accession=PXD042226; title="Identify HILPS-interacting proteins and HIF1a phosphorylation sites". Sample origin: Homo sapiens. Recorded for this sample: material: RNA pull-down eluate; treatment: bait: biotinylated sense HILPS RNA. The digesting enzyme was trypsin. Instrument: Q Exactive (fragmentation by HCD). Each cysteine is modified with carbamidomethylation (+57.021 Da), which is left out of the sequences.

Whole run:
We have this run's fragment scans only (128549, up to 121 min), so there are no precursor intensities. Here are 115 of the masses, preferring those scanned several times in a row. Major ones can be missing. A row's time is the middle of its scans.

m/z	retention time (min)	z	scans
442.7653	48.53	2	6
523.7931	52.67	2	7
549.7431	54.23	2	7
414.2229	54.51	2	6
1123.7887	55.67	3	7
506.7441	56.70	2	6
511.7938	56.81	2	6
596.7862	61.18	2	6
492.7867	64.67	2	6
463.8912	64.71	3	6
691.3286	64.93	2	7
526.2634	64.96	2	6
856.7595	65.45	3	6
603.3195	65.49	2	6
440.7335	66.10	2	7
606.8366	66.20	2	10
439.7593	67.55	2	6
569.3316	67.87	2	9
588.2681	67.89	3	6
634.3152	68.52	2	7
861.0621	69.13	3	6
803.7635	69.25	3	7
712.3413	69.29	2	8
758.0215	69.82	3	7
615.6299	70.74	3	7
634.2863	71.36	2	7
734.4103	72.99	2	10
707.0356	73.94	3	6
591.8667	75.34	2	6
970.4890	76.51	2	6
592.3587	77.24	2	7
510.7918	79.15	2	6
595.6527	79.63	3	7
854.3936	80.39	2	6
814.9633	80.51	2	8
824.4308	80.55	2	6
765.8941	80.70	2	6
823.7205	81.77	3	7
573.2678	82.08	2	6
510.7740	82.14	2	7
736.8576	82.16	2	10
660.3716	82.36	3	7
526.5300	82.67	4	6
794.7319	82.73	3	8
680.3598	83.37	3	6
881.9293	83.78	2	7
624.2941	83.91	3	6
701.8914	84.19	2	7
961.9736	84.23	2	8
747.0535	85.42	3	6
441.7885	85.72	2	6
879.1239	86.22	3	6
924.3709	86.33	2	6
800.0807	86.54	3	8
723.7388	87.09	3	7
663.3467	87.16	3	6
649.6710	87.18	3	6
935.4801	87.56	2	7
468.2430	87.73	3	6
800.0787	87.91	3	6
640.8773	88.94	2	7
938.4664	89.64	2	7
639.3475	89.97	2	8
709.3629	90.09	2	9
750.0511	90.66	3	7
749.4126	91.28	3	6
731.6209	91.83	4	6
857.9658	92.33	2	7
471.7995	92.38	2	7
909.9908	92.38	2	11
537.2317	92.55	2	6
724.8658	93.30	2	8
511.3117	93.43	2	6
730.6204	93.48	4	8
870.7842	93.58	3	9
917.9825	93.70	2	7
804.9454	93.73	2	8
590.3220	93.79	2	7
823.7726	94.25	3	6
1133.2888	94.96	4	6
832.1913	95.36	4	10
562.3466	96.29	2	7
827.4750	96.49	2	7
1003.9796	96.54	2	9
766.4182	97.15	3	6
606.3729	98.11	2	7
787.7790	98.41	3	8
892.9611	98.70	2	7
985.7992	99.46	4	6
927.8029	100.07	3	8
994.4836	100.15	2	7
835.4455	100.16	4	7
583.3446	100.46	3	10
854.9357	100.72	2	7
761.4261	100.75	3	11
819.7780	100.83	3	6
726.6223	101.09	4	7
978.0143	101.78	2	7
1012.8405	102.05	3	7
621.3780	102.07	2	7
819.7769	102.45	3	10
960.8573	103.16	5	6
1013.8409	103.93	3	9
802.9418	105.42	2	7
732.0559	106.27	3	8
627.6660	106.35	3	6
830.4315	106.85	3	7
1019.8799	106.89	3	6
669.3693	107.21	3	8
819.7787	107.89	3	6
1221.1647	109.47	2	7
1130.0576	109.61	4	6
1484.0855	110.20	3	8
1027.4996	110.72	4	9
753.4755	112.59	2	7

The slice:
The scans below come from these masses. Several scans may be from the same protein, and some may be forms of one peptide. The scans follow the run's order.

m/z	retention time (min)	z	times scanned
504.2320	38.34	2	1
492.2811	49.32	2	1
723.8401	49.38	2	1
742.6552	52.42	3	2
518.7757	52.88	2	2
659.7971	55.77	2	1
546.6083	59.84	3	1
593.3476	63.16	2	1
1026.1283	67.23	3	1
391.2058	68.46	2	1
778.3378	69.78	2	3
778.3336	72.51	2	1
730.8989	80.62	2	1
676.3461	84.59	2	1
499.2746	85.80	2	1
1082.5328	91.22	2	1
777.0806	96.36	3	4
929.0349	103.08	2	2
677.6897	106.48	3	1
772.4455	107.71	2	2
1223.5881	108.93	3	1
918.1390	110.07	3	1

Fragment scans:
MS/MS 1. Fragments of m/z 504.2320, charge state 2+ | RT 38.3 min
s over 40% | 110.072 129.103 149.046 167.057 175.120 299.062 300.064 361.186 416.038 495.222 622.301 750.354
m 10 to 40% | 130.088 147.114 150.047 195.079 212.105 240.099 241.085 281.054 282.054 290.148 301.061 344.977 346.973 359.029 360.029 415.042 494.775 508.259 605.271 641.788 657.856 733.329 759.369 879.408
Best candidate: QEQNFADR (99%)
Protein: Cullin-7 (CUL7, Q14999)
Fragment ions:
y(1) 175.120
b(2)-H2O 240.099
b(2)-NH3 241.085
y(2) 290.148
y(3) 361.186
prec-H2O++ 495.222
y(4) 508.259
y(5)-NH3 605.271
y(5) 622.301
y(6)-NH3 733.329
y(6) 750.354
y(7) 879.408

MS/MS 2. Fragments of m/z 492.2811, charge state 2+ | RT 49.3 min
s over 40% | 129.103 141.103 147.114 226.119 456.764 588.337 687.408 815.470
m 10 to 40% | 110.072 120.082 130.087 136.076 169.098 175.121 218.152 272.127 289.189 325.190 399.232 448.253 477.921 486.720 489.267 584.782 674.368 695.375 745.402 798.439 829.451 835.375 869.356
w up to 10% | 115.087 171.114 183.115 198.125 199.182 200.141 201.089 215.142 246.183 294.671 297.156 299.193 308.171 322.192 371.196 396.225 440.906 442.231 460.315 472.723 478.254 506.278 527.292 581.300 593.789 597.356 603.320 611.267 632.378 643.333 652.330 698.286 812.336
Best candidate: APQVVAEAAK (99%)
Protein: H/ACA ribonucleoprotein complex subunit DKC1 (DKC1, O60832)
Fragment ions:
y(1)-H2O 129.103
y(1)-NH3 130.087
a(2) 141.103
y(1) 147.114
b(2) 169.098
int. VA 171.114
int. PQ-CO 198.125
y(2)-H2O 200.141
int. AE 201.089
y(2) 218.152
int. PQ 226.119
int. AEA 272.127
y(3) 289.189
y(6)++ 294.671
b(3) 297.156
int. PQV 325.190
int. VAEA 371.196
b(4) 396.225
y(8)-H2O++ 399.232
y(9)-NH3++ 448.253
y(9)++ 456.764
y(5) 489.267
y(6) 588.337
y(7) 687.408
b(7) 695.375
y(8)-NH3 798.439
y(8) 815.470

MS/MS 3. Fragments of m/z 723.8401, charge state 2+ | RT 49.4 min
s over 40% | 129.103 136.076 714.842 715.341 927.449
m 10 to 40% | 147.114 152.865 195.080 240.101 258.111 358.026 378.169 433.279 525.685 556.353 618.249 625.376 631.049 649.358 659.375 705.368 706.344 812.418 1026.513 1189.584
Best candidate: QEYVDYSESAKK (90%)
Protein: H/ACA ribonucleoprotein complex subunit DKC1 (DKC1, O60832)
Fragment ions:
y(1)-H2O 129.103
imm Y 136.076
y(1) 147.114
b(2)-H2O 240.101
b(2) 258.111
int. YVD 378.169
y(4) 433.279
b(5)-NH3 618.249
y(6) 649.358
prec-H2O++ 714.842
prec-H2O++ iso1 715.341
y(7) 812.418
y(8) 927.449
y(9) 1026.513
y(10) 1189.584

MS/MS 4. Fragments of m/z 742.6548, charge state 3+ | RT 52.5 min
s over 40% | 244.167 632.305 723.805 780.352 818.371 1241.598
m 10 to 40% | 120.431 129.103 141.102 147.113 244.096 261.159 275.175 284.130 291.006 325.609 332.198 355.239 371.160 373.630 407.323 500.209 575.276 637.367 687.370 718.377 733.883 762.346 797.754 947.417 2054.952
Best candidate: VGPADDGPAPSGEEEGEGGGEAGGK (90%)
Protein: General transcription factor 3C polypeptide 4 (GTF3C4, Q9UKN8)
Fragment ions:
a(2) 129.103
y(1) 147.113
int. GEG 244.096
y(3) 261.159
y(4) 332.198
int. PSGE 371.160
y(7) 575.276
y(8) 632.305
y(16)++ 723.805
b(9)-H2O 762.346
b(9) 780.352
y(10) 818.371
y(11) 947.417

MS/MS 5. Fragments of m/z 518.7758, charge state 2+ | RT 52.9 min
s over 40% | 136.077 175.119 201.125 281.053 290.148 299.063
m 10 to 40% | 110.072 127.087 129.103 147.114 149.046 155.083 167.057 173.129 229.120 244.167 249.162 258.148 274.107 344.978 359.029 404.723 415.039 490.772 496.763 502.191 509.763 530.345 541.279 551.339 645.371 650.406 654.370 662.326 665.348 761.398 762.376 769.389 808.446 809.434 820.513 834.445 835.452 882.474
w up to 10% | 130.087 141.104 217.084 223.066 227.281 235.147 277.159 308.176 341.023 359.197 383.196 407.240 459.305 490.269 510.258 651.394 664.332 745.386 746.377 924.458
Best candidate: GPLDLHEQK (99%)
Protein: Cullin-7 (CUL7, Q14999)
Fragment ions:
imm H 110.072
a(2) 127.087
y(1)-H2O 129.103
y(1)-NH3 130.087
y(1) 147.114
b(2) 155.083
y(2)-NH3 258.148
b(4) 383.196
y(8)++ 490.269
y(4) 541.279
y(5) 654.370
b(7) 762.376
y(6) 769.389
y(7) 882.474

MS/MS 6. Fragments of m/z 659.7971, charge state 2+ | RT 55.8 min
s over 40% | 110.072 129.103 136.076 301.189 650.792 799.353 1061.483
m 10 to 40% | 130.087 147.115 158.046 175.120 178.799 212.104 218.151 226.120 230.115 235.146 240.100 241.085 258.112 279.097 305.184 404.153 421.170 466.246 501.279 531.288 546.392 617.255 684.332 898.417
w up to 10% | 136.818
Relative to scan 3, this peptide measures about 128.09 Da lighter. The peaks in common include scan 3's b(2) and y(1). Moved by the same mass: scan 3's y(7) to 684.332 (y(6) here), y(8) to 799.353 (y(7) here), y(9) to 898.417 (y(8) here), y(10) to 1061.483 (y(9) here).
Best candidate: QEYVDYSESAK (99%)
Protein: H/ACA ribonucleoprotein complex subunit DKC1 (DKC1, O60832)
Fragment ions:
y(1)-H2O 129.103
y(1)-NH3 130.087
imm Y 136.076
y(1) 147.115
y(2) 218.151
a(2) 230.115
b(2)-H2O 240.100
b(2)-NH3 241.085
b(2) 258.112
int. DY 279.097
y(3) 305.184
b(3)-NH3 404.153
b(3) 421.170
b(5)-H2O 617.255
prec-H2O++ 650.792
y(6) 684.332
y(7) 799.353
y(8) 898.417
y(9) 1061.483

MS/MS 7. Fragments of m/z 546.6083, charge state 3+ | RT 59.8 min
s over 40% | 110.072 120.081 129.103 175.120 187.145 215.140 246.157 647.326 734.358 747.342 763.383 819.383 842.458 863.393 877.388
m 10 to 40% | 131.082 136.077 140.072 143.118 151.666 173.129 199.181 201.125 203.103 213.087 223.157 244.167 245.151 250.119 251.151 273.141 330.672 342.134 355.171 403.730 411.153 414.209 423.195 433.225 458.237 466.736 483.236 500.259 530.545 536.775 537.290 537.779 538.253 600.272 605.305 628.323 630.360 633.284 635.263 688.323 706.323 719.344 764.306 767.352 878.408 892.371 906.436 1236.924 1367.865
Best candidate: RQ[+0.9840]QEGFKGTFPDAR (55%) or RQQ[+0.9840]EGFKGTFPDAR (40%)
Protein: Non-POU domain-containing octamer-binding protein (NONO, Q15233)
Fragment ions, assuming the first:
imm F 120.081
y(1) 175.120
y(2) 246.157
b(3) 414.209
y(4) 458.237
b(8)++ 466.736
b(5) 600.272
y(5) 605.305
b(12)-NH3++ 688.323
a(6) 719.344
b(6) 747.342
y(7) 763.383

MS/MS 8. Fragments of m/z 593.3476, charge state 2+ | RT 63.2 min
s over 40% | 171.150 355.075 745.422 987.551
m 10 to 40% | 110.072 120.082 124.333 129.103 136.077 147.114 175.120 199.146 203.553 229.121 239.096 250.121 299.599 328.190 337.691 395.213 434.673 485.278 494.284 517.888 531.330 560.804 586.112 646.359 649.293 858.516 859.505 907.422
Best candidate: VVEIVDEKVR (99%)
Protein: La-related protein 1 (LARP1, Q6PKG0)
Fragment ions:
a(2) 171.150
y(1) 175.120
b(2) 199.146
int. VE 229.121
b(3) 328.190
y(8)-H2O++ 485.278
y(8)++ 494.284
y(4) 531.330
y(5) 646.359
y(6) 745.422
y(7) 858.516
y(8) 987.551

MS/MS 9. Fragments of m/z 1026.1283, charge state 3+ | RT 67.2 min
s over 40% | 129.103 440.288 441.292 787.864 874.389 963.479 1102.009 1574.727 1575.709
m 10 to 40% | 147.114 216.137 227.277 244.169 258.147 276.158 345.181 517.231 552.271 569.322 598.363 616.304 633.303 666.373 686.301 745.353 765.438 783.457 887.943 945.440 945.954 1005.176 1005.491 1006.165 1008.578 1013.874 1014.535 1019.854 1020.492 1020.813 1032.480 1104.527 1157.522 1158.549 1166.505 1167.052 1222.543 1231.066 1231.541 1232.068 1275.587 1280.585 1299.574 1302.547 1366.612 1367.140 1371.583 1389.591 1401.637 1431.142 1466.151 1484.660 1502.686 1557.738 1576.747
Best candidate: SKEGDVEEPTDDSLPTTGDAGGREPMEEK (99%)
Protein: General transcription factor 3C polypeptide 4 (GTF3C4, Q9UKN8)
Fragment ions:
y(1)-H2O 129.103
y(1) 147.114
b(2) 216.137
y(2)-H2O 258.147
y(2) 276.158
b(3) 345.181
b(5) 517.231
y(10)++ 552.271
b(6) 616.304
y(5) 633.303
b(13)-H2O++ 686.301
b(7) 745.353
y(15)++ 787.864
b(8) 874.389
y(17)++ 887.943
y(18)++ 945.440
y(9) 1032.480
y(21)++ 1102.009
y(22)-H2O++ 1157.522
y(22)++ 1166.505
b(24)++ 1222.543
y(23)++ 1231.066
y(12) 1275.587
y(24)++ 1280.585
b(12) 1302.547
y(26)++ 1366.612
b(13)-H2O 1371.583
b(13) 1389.591
y(27)++ 1431.142
b(14)-H2O 1484.660
b(14) 1502.686
y(15) 1574.727

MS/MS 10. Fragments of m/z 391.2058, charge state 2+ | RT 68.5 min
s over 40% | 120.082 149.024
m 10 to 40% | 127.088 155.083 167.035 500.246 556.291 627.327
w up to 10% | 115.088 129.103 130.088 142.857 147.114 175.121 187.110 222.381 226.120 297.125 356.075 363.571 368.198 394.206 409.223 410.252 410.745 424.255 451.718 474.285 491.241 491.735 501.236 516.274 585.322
Best candidate: GPAFFSR (95%)
Protein: Cullin-7 (CUL7, Q14999)
Fragment ions:
imm F 120.082
a(2) 127.088
b(2) 155.083
y(1) 175.121
b(3) 226.120
y(3) 409.223
y(4) 556.291
y(5) 627.327

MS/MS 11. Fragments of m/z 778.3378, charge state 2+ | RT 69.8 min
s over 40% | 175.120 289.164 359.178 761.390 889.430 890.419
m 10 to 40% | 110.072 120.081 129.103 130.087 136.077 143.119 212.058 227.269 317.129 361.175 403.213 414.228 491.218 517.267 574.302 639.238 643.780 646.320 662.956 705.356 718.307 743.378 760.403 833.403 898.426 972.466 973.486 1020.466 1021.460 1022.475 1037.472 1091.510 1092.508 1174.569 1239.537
Best candidate: MGQM[+15.9949]AMGGAMGIN[+0.9840]NR (75%) or MGQM[+15.9949]AMGGAMGINN[+0.9840]R (10%)
Protein: Non-POU domain-containing octamer-binding protein (NONO, Q15233)
Fragment ions, assuming the first:
y(1) 175.120
y(2) 289.164
b(3) 317.129
y(4) 517.267
y(5) 574.302
y(8) 833.403
y(9) 890.419
y(10) 1021.460
y(11) 1092.508
y(12) 1239.537

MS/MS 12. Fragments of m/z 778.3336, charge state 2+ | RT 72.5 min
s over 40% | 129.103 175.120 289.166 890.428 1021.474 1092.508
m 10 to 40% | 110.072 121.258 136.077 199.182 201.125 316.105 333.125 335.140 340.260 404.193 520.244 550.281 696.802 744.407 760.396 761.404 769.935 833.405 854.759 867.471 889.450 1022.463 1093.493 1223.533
Best candidate: M[+15.9949]GQMAMGGAMGIN[+0.9840]NR (80%) or M[+15.9949]GQMAMGGAMGINN[+0.9840]R (15%)
Protein: Non-POU domain-containing octamer-binding protein (NONO, Q15233)
Fragment ions, assuming the first:
y(1) 175.120
y(2) 289.166
b(3)-NH3 316.105
b(3) 333.125
y(3) 404.193
y(8) 833.405
y(9) 890.428
y(10) 1021.474
y(11) 1092.508
y(12) 1223.533

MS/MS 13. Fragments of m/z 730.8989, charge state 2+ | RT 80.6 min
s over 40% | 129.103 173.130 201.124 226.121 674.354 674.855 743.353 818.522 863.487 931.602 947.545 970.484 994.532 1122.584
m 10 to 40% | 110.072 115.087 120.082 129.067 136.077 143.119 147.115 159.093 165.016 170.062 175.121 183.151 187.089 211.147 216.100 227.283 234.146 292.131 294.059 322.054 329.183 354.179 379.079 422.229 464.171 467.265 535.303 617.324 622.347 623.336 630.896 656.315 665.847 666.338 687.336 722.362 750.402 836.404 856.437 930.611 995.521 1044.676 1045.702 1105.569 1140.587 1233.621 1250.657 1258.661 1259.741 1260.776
Best candidate: LPQQMLQSLSTSK (99%)
Protein: Cullin-7 (CUL7, Q14999)
Fragment ions:
y(1)-H2O 129.103
y(1) 147.115
a(2) 183.151
b(2) 211.147
y(2) 234.146
int. LQS 329.183
int. PQQ 354.179
y(4) 422.229
b(4) 467.265
y(5) 535.303
y(11)-NH3++ 617.324
y(6) 622.347
y(12)-NH3++ 665.847
y(12)++ 674.354
y(12)++ iso1 674.855
y(7) 750.402
y(8) 863.487
y(9) 994.532
y(10)-NH3 1105.569
y(10) 1122.584
y(11)-NH3 1233.621
y(11) 1250.657

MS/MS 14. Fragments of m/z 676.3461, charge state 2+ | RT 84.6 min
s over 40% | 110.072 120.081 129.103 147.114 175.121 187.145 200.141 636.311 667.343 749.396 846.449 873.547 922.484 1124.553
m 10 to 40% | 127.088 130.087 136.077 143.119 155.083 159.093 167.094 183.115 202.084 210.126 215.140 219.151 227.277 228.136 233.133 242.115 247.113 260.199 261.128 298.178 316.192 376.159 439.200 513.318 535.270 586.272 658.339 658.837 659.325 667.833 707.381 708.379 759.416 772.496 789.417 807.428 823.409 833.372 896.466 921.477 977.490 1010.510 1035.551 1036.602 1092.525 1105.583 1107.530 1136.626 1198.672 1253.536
Best candidate: QVNNFLTSSWR (99%)
Protein: Cullin-7 (CUL7, Q14999)
Fragment ions:
imm F 120.081
imm W 159.093
y(1) 175.121
a(2) 200.141
b(2)-H2O 210.126
b(2) 228.136
b(4)-NH3 439.200
y(4) 535.270
b(5)-NH3 586.272
y(5) 636.311
prec-H2O++ 667.343
prec-NH3++ 667.833
y(6) 749.396
y(7) 896.466
y(8) 1010.510
y(9)-NH3 1107.530
y(9) 1124.553

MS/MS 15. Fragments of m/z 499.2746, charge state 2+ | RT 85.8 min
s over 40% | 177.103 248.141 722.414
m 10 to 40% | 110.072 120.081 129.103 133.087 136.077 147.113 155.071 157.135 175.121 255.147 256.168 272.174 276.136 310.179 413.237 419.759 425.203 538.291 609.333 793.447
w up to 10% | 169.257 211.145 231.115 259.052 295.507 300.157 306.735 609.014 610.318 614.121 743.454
Best candidate: KM[+15.9949]IEGLYK (99%)
Protein: Calmodulin-regulated spectrin-associated protein 2 (CAMSAP2, Q08AD1)
Fragment ions:
y(1)-H2O 129.103
imm Y 136.077
y(1) 147.113
a(2) 248.141
b(2) 276.136
int. IEG 300.157
y(2) 310.179
y(5) 609.333
y(6) 722.414

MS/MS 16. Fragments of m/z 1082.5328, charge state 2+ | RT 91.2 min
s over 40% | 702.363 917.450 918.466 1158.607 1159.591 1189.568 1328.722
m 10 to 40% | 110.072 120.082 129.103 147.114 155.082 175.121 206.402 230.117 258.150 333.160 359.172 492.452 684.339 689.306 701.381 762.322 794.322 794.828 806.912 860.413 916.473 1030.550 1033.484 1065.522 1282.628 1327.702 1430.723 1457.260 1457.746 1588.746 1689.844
Best candidate: FGQAATMEGIGAIGGTPPAFN[+0.9840]R (85%)
Protein: Non-POU domain-containing octamer-binding protein (NONO, Q15233)
Fragment ions:
imm F 120.082
y(1) 175.121
b(3) 333.160
b(7)-H2O 689.306
y(6) 702.363
y(8) 860.413
y(19)++ 916.473
y(9) 917.450
y(10) 1030.550
y(12) 1158.607
y(14) 1328.722
y(15) 1457.746
y(17) 1689.844

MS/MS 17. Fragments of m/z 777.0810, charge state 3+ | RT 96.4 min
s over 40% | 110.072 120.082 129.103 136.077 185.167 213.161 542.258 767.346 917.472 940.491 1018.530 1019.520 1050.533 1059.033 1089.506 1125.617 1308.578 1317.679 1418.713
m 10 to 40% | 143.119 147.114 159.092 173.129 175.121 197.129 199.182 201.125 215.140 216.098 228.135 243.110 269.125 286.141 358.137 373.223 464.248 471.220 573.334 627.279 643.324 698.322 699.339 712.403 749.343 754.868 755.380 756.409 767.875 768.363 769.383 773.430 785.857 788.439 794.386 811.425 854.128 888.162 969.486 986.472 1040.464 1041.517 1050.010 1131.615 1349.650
Best candidate: VLGEVYLHTWITENTSIPTR (99%)
Protein: General transcription factor 3C polypeptide 4 (GTF3C4, Q9UKN8)
Fragment ions:
imm H 110.072
imm Y 136.077
imm W 159.092
y(1) 175.121
a(2) 185.167
b(2) 213.161
int. GEV 286.141
y(3) 373.223
y(5) 573.334
y(13)-H2O++ 769.383
y(7) 788.439
y(8) 917.472
y(9) 1018.530
y(18)-NH3++ 1050.533
y(18)++ 1059.033
y(10) 1131.615
y(11) 1317.679
y(12) 1418.713

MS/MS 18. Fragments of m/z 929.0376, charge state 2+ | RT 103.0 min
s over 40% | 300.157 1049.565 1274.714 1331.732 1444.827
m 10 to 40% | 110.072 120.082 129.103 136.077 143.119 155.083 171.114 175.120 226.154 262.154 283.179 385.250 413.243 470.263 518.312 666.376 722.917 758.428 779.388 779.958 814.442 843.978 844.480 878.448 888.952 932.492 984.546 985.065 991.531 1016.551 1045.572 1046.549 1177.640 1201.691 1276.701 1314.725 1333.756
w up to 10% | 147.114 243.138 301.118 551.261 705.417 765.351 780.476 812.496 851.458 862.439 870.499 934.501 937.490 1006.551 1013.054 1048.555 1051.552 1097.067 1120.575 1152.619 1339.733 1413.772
Best candidate: GLEILGPKPTFWPVFR (90%)
Protein: Cullin-7 (CUL7, Q14999)
Fragment ions:
imm F 120.082
a(2) 143.119
int. GP 155.083
b(2) 171.114
y(1) 175.120
int. LE 243.138
int. GPK 283.179
b(3) 300.157
a(4) 385.250
b(4) 413.243
y(4) 518.312
y(11)++ 666.376
y(12)++ 722.917
y(14)++ 843.978
y(14)++ iso1 844.480
y(6) 851.458
y(7)-H2O 934.501
y(8) 1049.565
y(10) 1274.714
y(11) 1331.732
y(12) 1444.827

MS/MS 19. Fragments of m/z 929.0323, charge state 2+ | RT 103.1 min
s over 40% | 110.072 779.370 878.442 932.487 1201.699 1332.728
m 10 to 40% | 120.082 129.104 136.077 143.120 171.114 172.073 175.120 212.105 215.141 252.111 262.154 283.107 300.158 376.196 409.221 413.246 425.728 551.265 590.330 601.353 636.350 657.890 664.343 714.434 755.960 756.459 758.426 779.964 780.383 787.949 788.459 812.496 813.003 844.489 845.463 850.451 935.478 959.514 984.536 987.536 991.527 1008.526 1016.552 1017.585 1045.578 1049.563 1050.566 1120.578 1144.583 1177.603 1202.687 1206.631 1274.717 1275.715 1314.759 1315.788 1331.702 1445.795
The same precursor as scan 18 and at about the same time. Shared peaks include that scan's b(2), b(3), b(4), y(1), y(8) and y(10).
Best candidate: GLEILGPKPTFWPVFR (90%)
Protein: Cullin-7 (CUL7, Q14999)
Fragment ions:
imm F 120.082
a(2) 143.120
b(2) 171.114
y(1) 175.120
b(3) 300.158
b(4) 413.246
y(7)-NH3 935.478
y(8) 1049.563
y(8) iso1 1050.566
y(10) 1274.717
y(10) iso1 1275.715

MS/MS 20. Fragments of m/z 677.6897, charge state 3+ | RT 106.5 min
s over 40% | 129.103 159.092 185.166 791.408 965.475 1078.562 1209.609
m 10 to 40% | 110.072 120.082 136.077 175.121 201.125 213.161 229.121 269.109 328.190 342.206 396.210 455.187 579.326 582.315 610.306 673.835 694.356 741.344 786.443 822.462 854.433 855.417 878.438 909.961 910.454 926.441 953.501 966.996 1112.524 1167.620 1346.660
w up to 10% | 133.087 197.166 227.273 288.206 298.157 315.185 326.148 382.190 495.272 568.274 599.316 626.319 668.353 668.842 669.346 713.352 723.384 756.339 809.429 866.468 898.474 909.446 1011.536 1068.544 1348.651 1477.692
Best candidate: VLDLLMHMLSSPDYQIR (99%)
Protein: Cullin-7 (CUL7, Q14999)
Fragment ions:
imm H 110.072
imm Y 136.077
y(1) 175.121
a(2) 185.166
int. LS 201.125
b(2) 213.161
int. LD 229.121
int. MH 269.109
y(2) 288.206
b(3) 328.190
int. LDL 342.206
y(6)++ 396.210
y(4) 579.326
b(12)++ 669.346
y(11)++ 673.835
y(5) 694.356
y(6) 791.408
b(7) 822.462
y(7) 878.438
y(15)++ 909.961
b(8) 953.501
y(8) 965.475
y(9) 1078.562
y(10) 1209.609
y(11) 1346.660
y(12) 1477.692

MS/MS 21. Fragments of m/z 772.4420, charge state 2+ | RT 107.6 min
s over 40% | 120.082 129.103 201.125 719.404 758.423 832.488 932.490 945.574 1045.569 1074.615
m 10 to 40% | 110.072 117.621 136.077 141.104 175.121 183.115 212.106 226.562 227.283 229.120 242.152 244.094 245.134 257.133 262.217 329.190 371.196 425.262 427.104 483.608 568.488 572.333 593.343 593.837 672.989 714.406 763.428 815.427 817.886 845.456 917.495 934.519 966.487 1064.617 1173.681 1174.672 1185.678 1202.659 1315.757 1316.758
Best candidate: EVLQELIFFLHR (99%)
Protein: Cullin-7 (CUL7, Q14999)
Fragment ions:
imm H 110.072
imm F 120.082
y(1) 175.121
a(2) 201.125
b(2) 229.120
int. LQE 371.196
y(3) 425.262
y(4) 572.333
y(5) 719.404
prec-H2O++ 763.428
y(6) 832.488
y(7) 945.574
y(8) 1074.615
y(10) 1315.757
y(10) iso1 1316.758

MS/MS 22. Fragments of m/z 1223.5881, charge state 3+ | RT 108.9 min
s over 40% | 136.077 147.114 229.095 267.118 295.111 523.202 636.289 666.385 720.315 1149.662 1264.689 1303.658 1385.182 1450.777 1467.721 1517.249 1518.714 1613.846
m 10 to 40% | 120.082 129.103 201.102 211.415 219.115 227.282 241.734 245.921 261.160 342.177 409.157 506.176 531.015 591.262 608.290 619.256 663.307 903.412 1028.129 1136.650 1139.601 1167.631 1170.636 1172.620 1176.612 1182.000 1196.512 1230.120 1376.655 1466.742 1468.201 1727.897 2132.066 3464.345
Best candidate: YMNNITYYFDNVSSTELYSVDQELLKDYIK (90%)
Protein: La-related protein 1 (LARP1, Q6PKG0)
Fragment ions:
imm F 120.082
y(1)-H2O 129.103
imm Y 136.077
y(1) 147.114
int. NN-CO 201.102
int. NN 229.095
a(2) 267.118
b(2) 295.111
b(3) 409.157
b(4)-NH3 506.176
b(4) 523.202
a(5) 608.290
b(5)-NH3 619.256
b(5) 636.289
y(5) 666.385
b(6)-NH3 720.315
y(9) 1149.662
y(20)++ 1172.620
y(21)++ 1230.120
y(10) 1264.689
y(22)++ 1303.658
y(23)-NH3++ 1376.655
y(23)++ 1385.182
y(12) 1450.777
y(24)++ 1466.742
y(25)++ 1517.249
y(13) 1613.846

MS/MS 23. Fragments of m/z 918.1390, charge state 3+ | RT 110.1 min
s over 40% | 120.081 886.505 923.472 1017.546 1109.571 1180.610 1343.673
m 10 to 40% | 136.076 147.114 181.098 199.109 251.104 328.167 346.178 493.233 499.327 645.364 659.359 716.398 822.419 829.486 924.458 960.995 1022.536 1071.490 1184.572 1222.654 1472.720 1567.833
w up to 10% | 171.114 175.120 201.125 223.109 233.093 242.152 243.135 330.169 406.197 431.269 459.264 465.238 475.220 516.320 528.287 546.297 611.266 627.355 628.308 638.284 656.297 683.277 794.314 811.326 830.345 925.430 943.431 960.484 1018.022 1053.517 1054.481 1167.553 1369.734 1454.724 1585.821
Best candidate: no peptide assigned

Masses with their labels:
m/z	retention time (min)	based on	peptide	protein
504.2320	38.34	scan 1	QEQNFADR	CUL7
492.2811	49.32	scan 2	APQVVAEAAK	DKC1
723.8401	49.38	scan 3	QEYVDYSESAKK	DKC1
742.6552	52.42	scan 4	VGPADDGPAPSGEEEGEGGGEAGGK	GTF3C4
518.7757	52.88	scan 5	GPLDLHEQK	CUL7
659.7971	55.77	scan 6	QEYVDYSESAK	DKC1
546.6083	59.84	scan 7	RQ[+0.9840]QEGFKGTFPDAR (site uncertain)	NONO
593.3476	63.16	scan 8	VVEIVDEKVR	LARP1
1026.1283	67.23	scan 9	SKEGDVEEPTDDSLPTTGDAGGREPMEEK	GTF3C4
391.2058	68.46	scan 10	GPAFFSR	CUL7
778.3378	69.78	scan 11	MGQM[+15.9949]AMGGAMGIN[+0.9840]NR (site uncertain)	NONO
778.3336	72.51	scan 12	M[+15.9949]GQMAMGGAMGIN[+0.9840]NR (site uncertain)	NONO
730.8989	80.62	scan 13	LPQQMLQSLSTSK	CUL7
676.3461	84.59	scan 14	QVNNFLTSSWR	CUL7
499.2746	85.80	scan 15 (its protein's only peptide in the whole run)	KM[+15.9949]IEGLYK	CAMSAP2 (rests on one peptide)
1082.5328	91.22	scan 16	FGQAATMEGIGAIGGTPPAFN[+0.9840]R	NONO
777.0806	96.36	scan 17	VLGEVYLHTWITENTSIPTR	GTF3C4
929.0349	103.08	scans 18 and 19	GLEILGPKPTFWPVFR	CUL7
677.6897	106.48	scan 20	VLDLLMHMLSSPDYQIR	CUL7
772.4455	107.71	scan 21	EVLQELIFFLHR	CUL7
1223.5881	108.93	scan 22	YMNNITYYFDNVSSTELYSVDQELLKDYIK	LARP1
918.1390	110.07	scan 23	not assigned	-

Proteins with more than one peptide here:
- Scans 1, 5, 10, 13, 14, 18, 19, 20 and 21: 8 peptides of Cullin-7 (CUL7, Q14999). These scans cover residues 162-178, 723-734, 963-978, 1020-1027, 1086-1092, 1154-1164, 1300-1312 and 1510-1518 of its 1698 residues.
- Scans 2, 3 and 6: 3 peptides of H/ACA ribonucleoprotein complex subunit DKC1 (DKC1, O60832). These scans cover residues 414-425 and 434-443 of its 514 residues.
- Scans 4, 9 and 17: 3 peptides of General transcription factor 3C polypeptide 4 (GTF3C4, Q9UKN8). These scans cover residues 9-33, 640-668 and 691-710 of its 822 residues.
- Scans 7, 11, 12 and 16: 3 peptides of Non-POU domain-containing octamer-binding protein (NONO, Q15233). These scans cover residues 365-378, 384-398 and 435-456 of its 471 residues.
- Scans 8 and 22: 2 peptides of La-related protein 1 (LARP1, Q6PKG0). These scans cover residues 379-408 and 466-475 of its 1096 residues.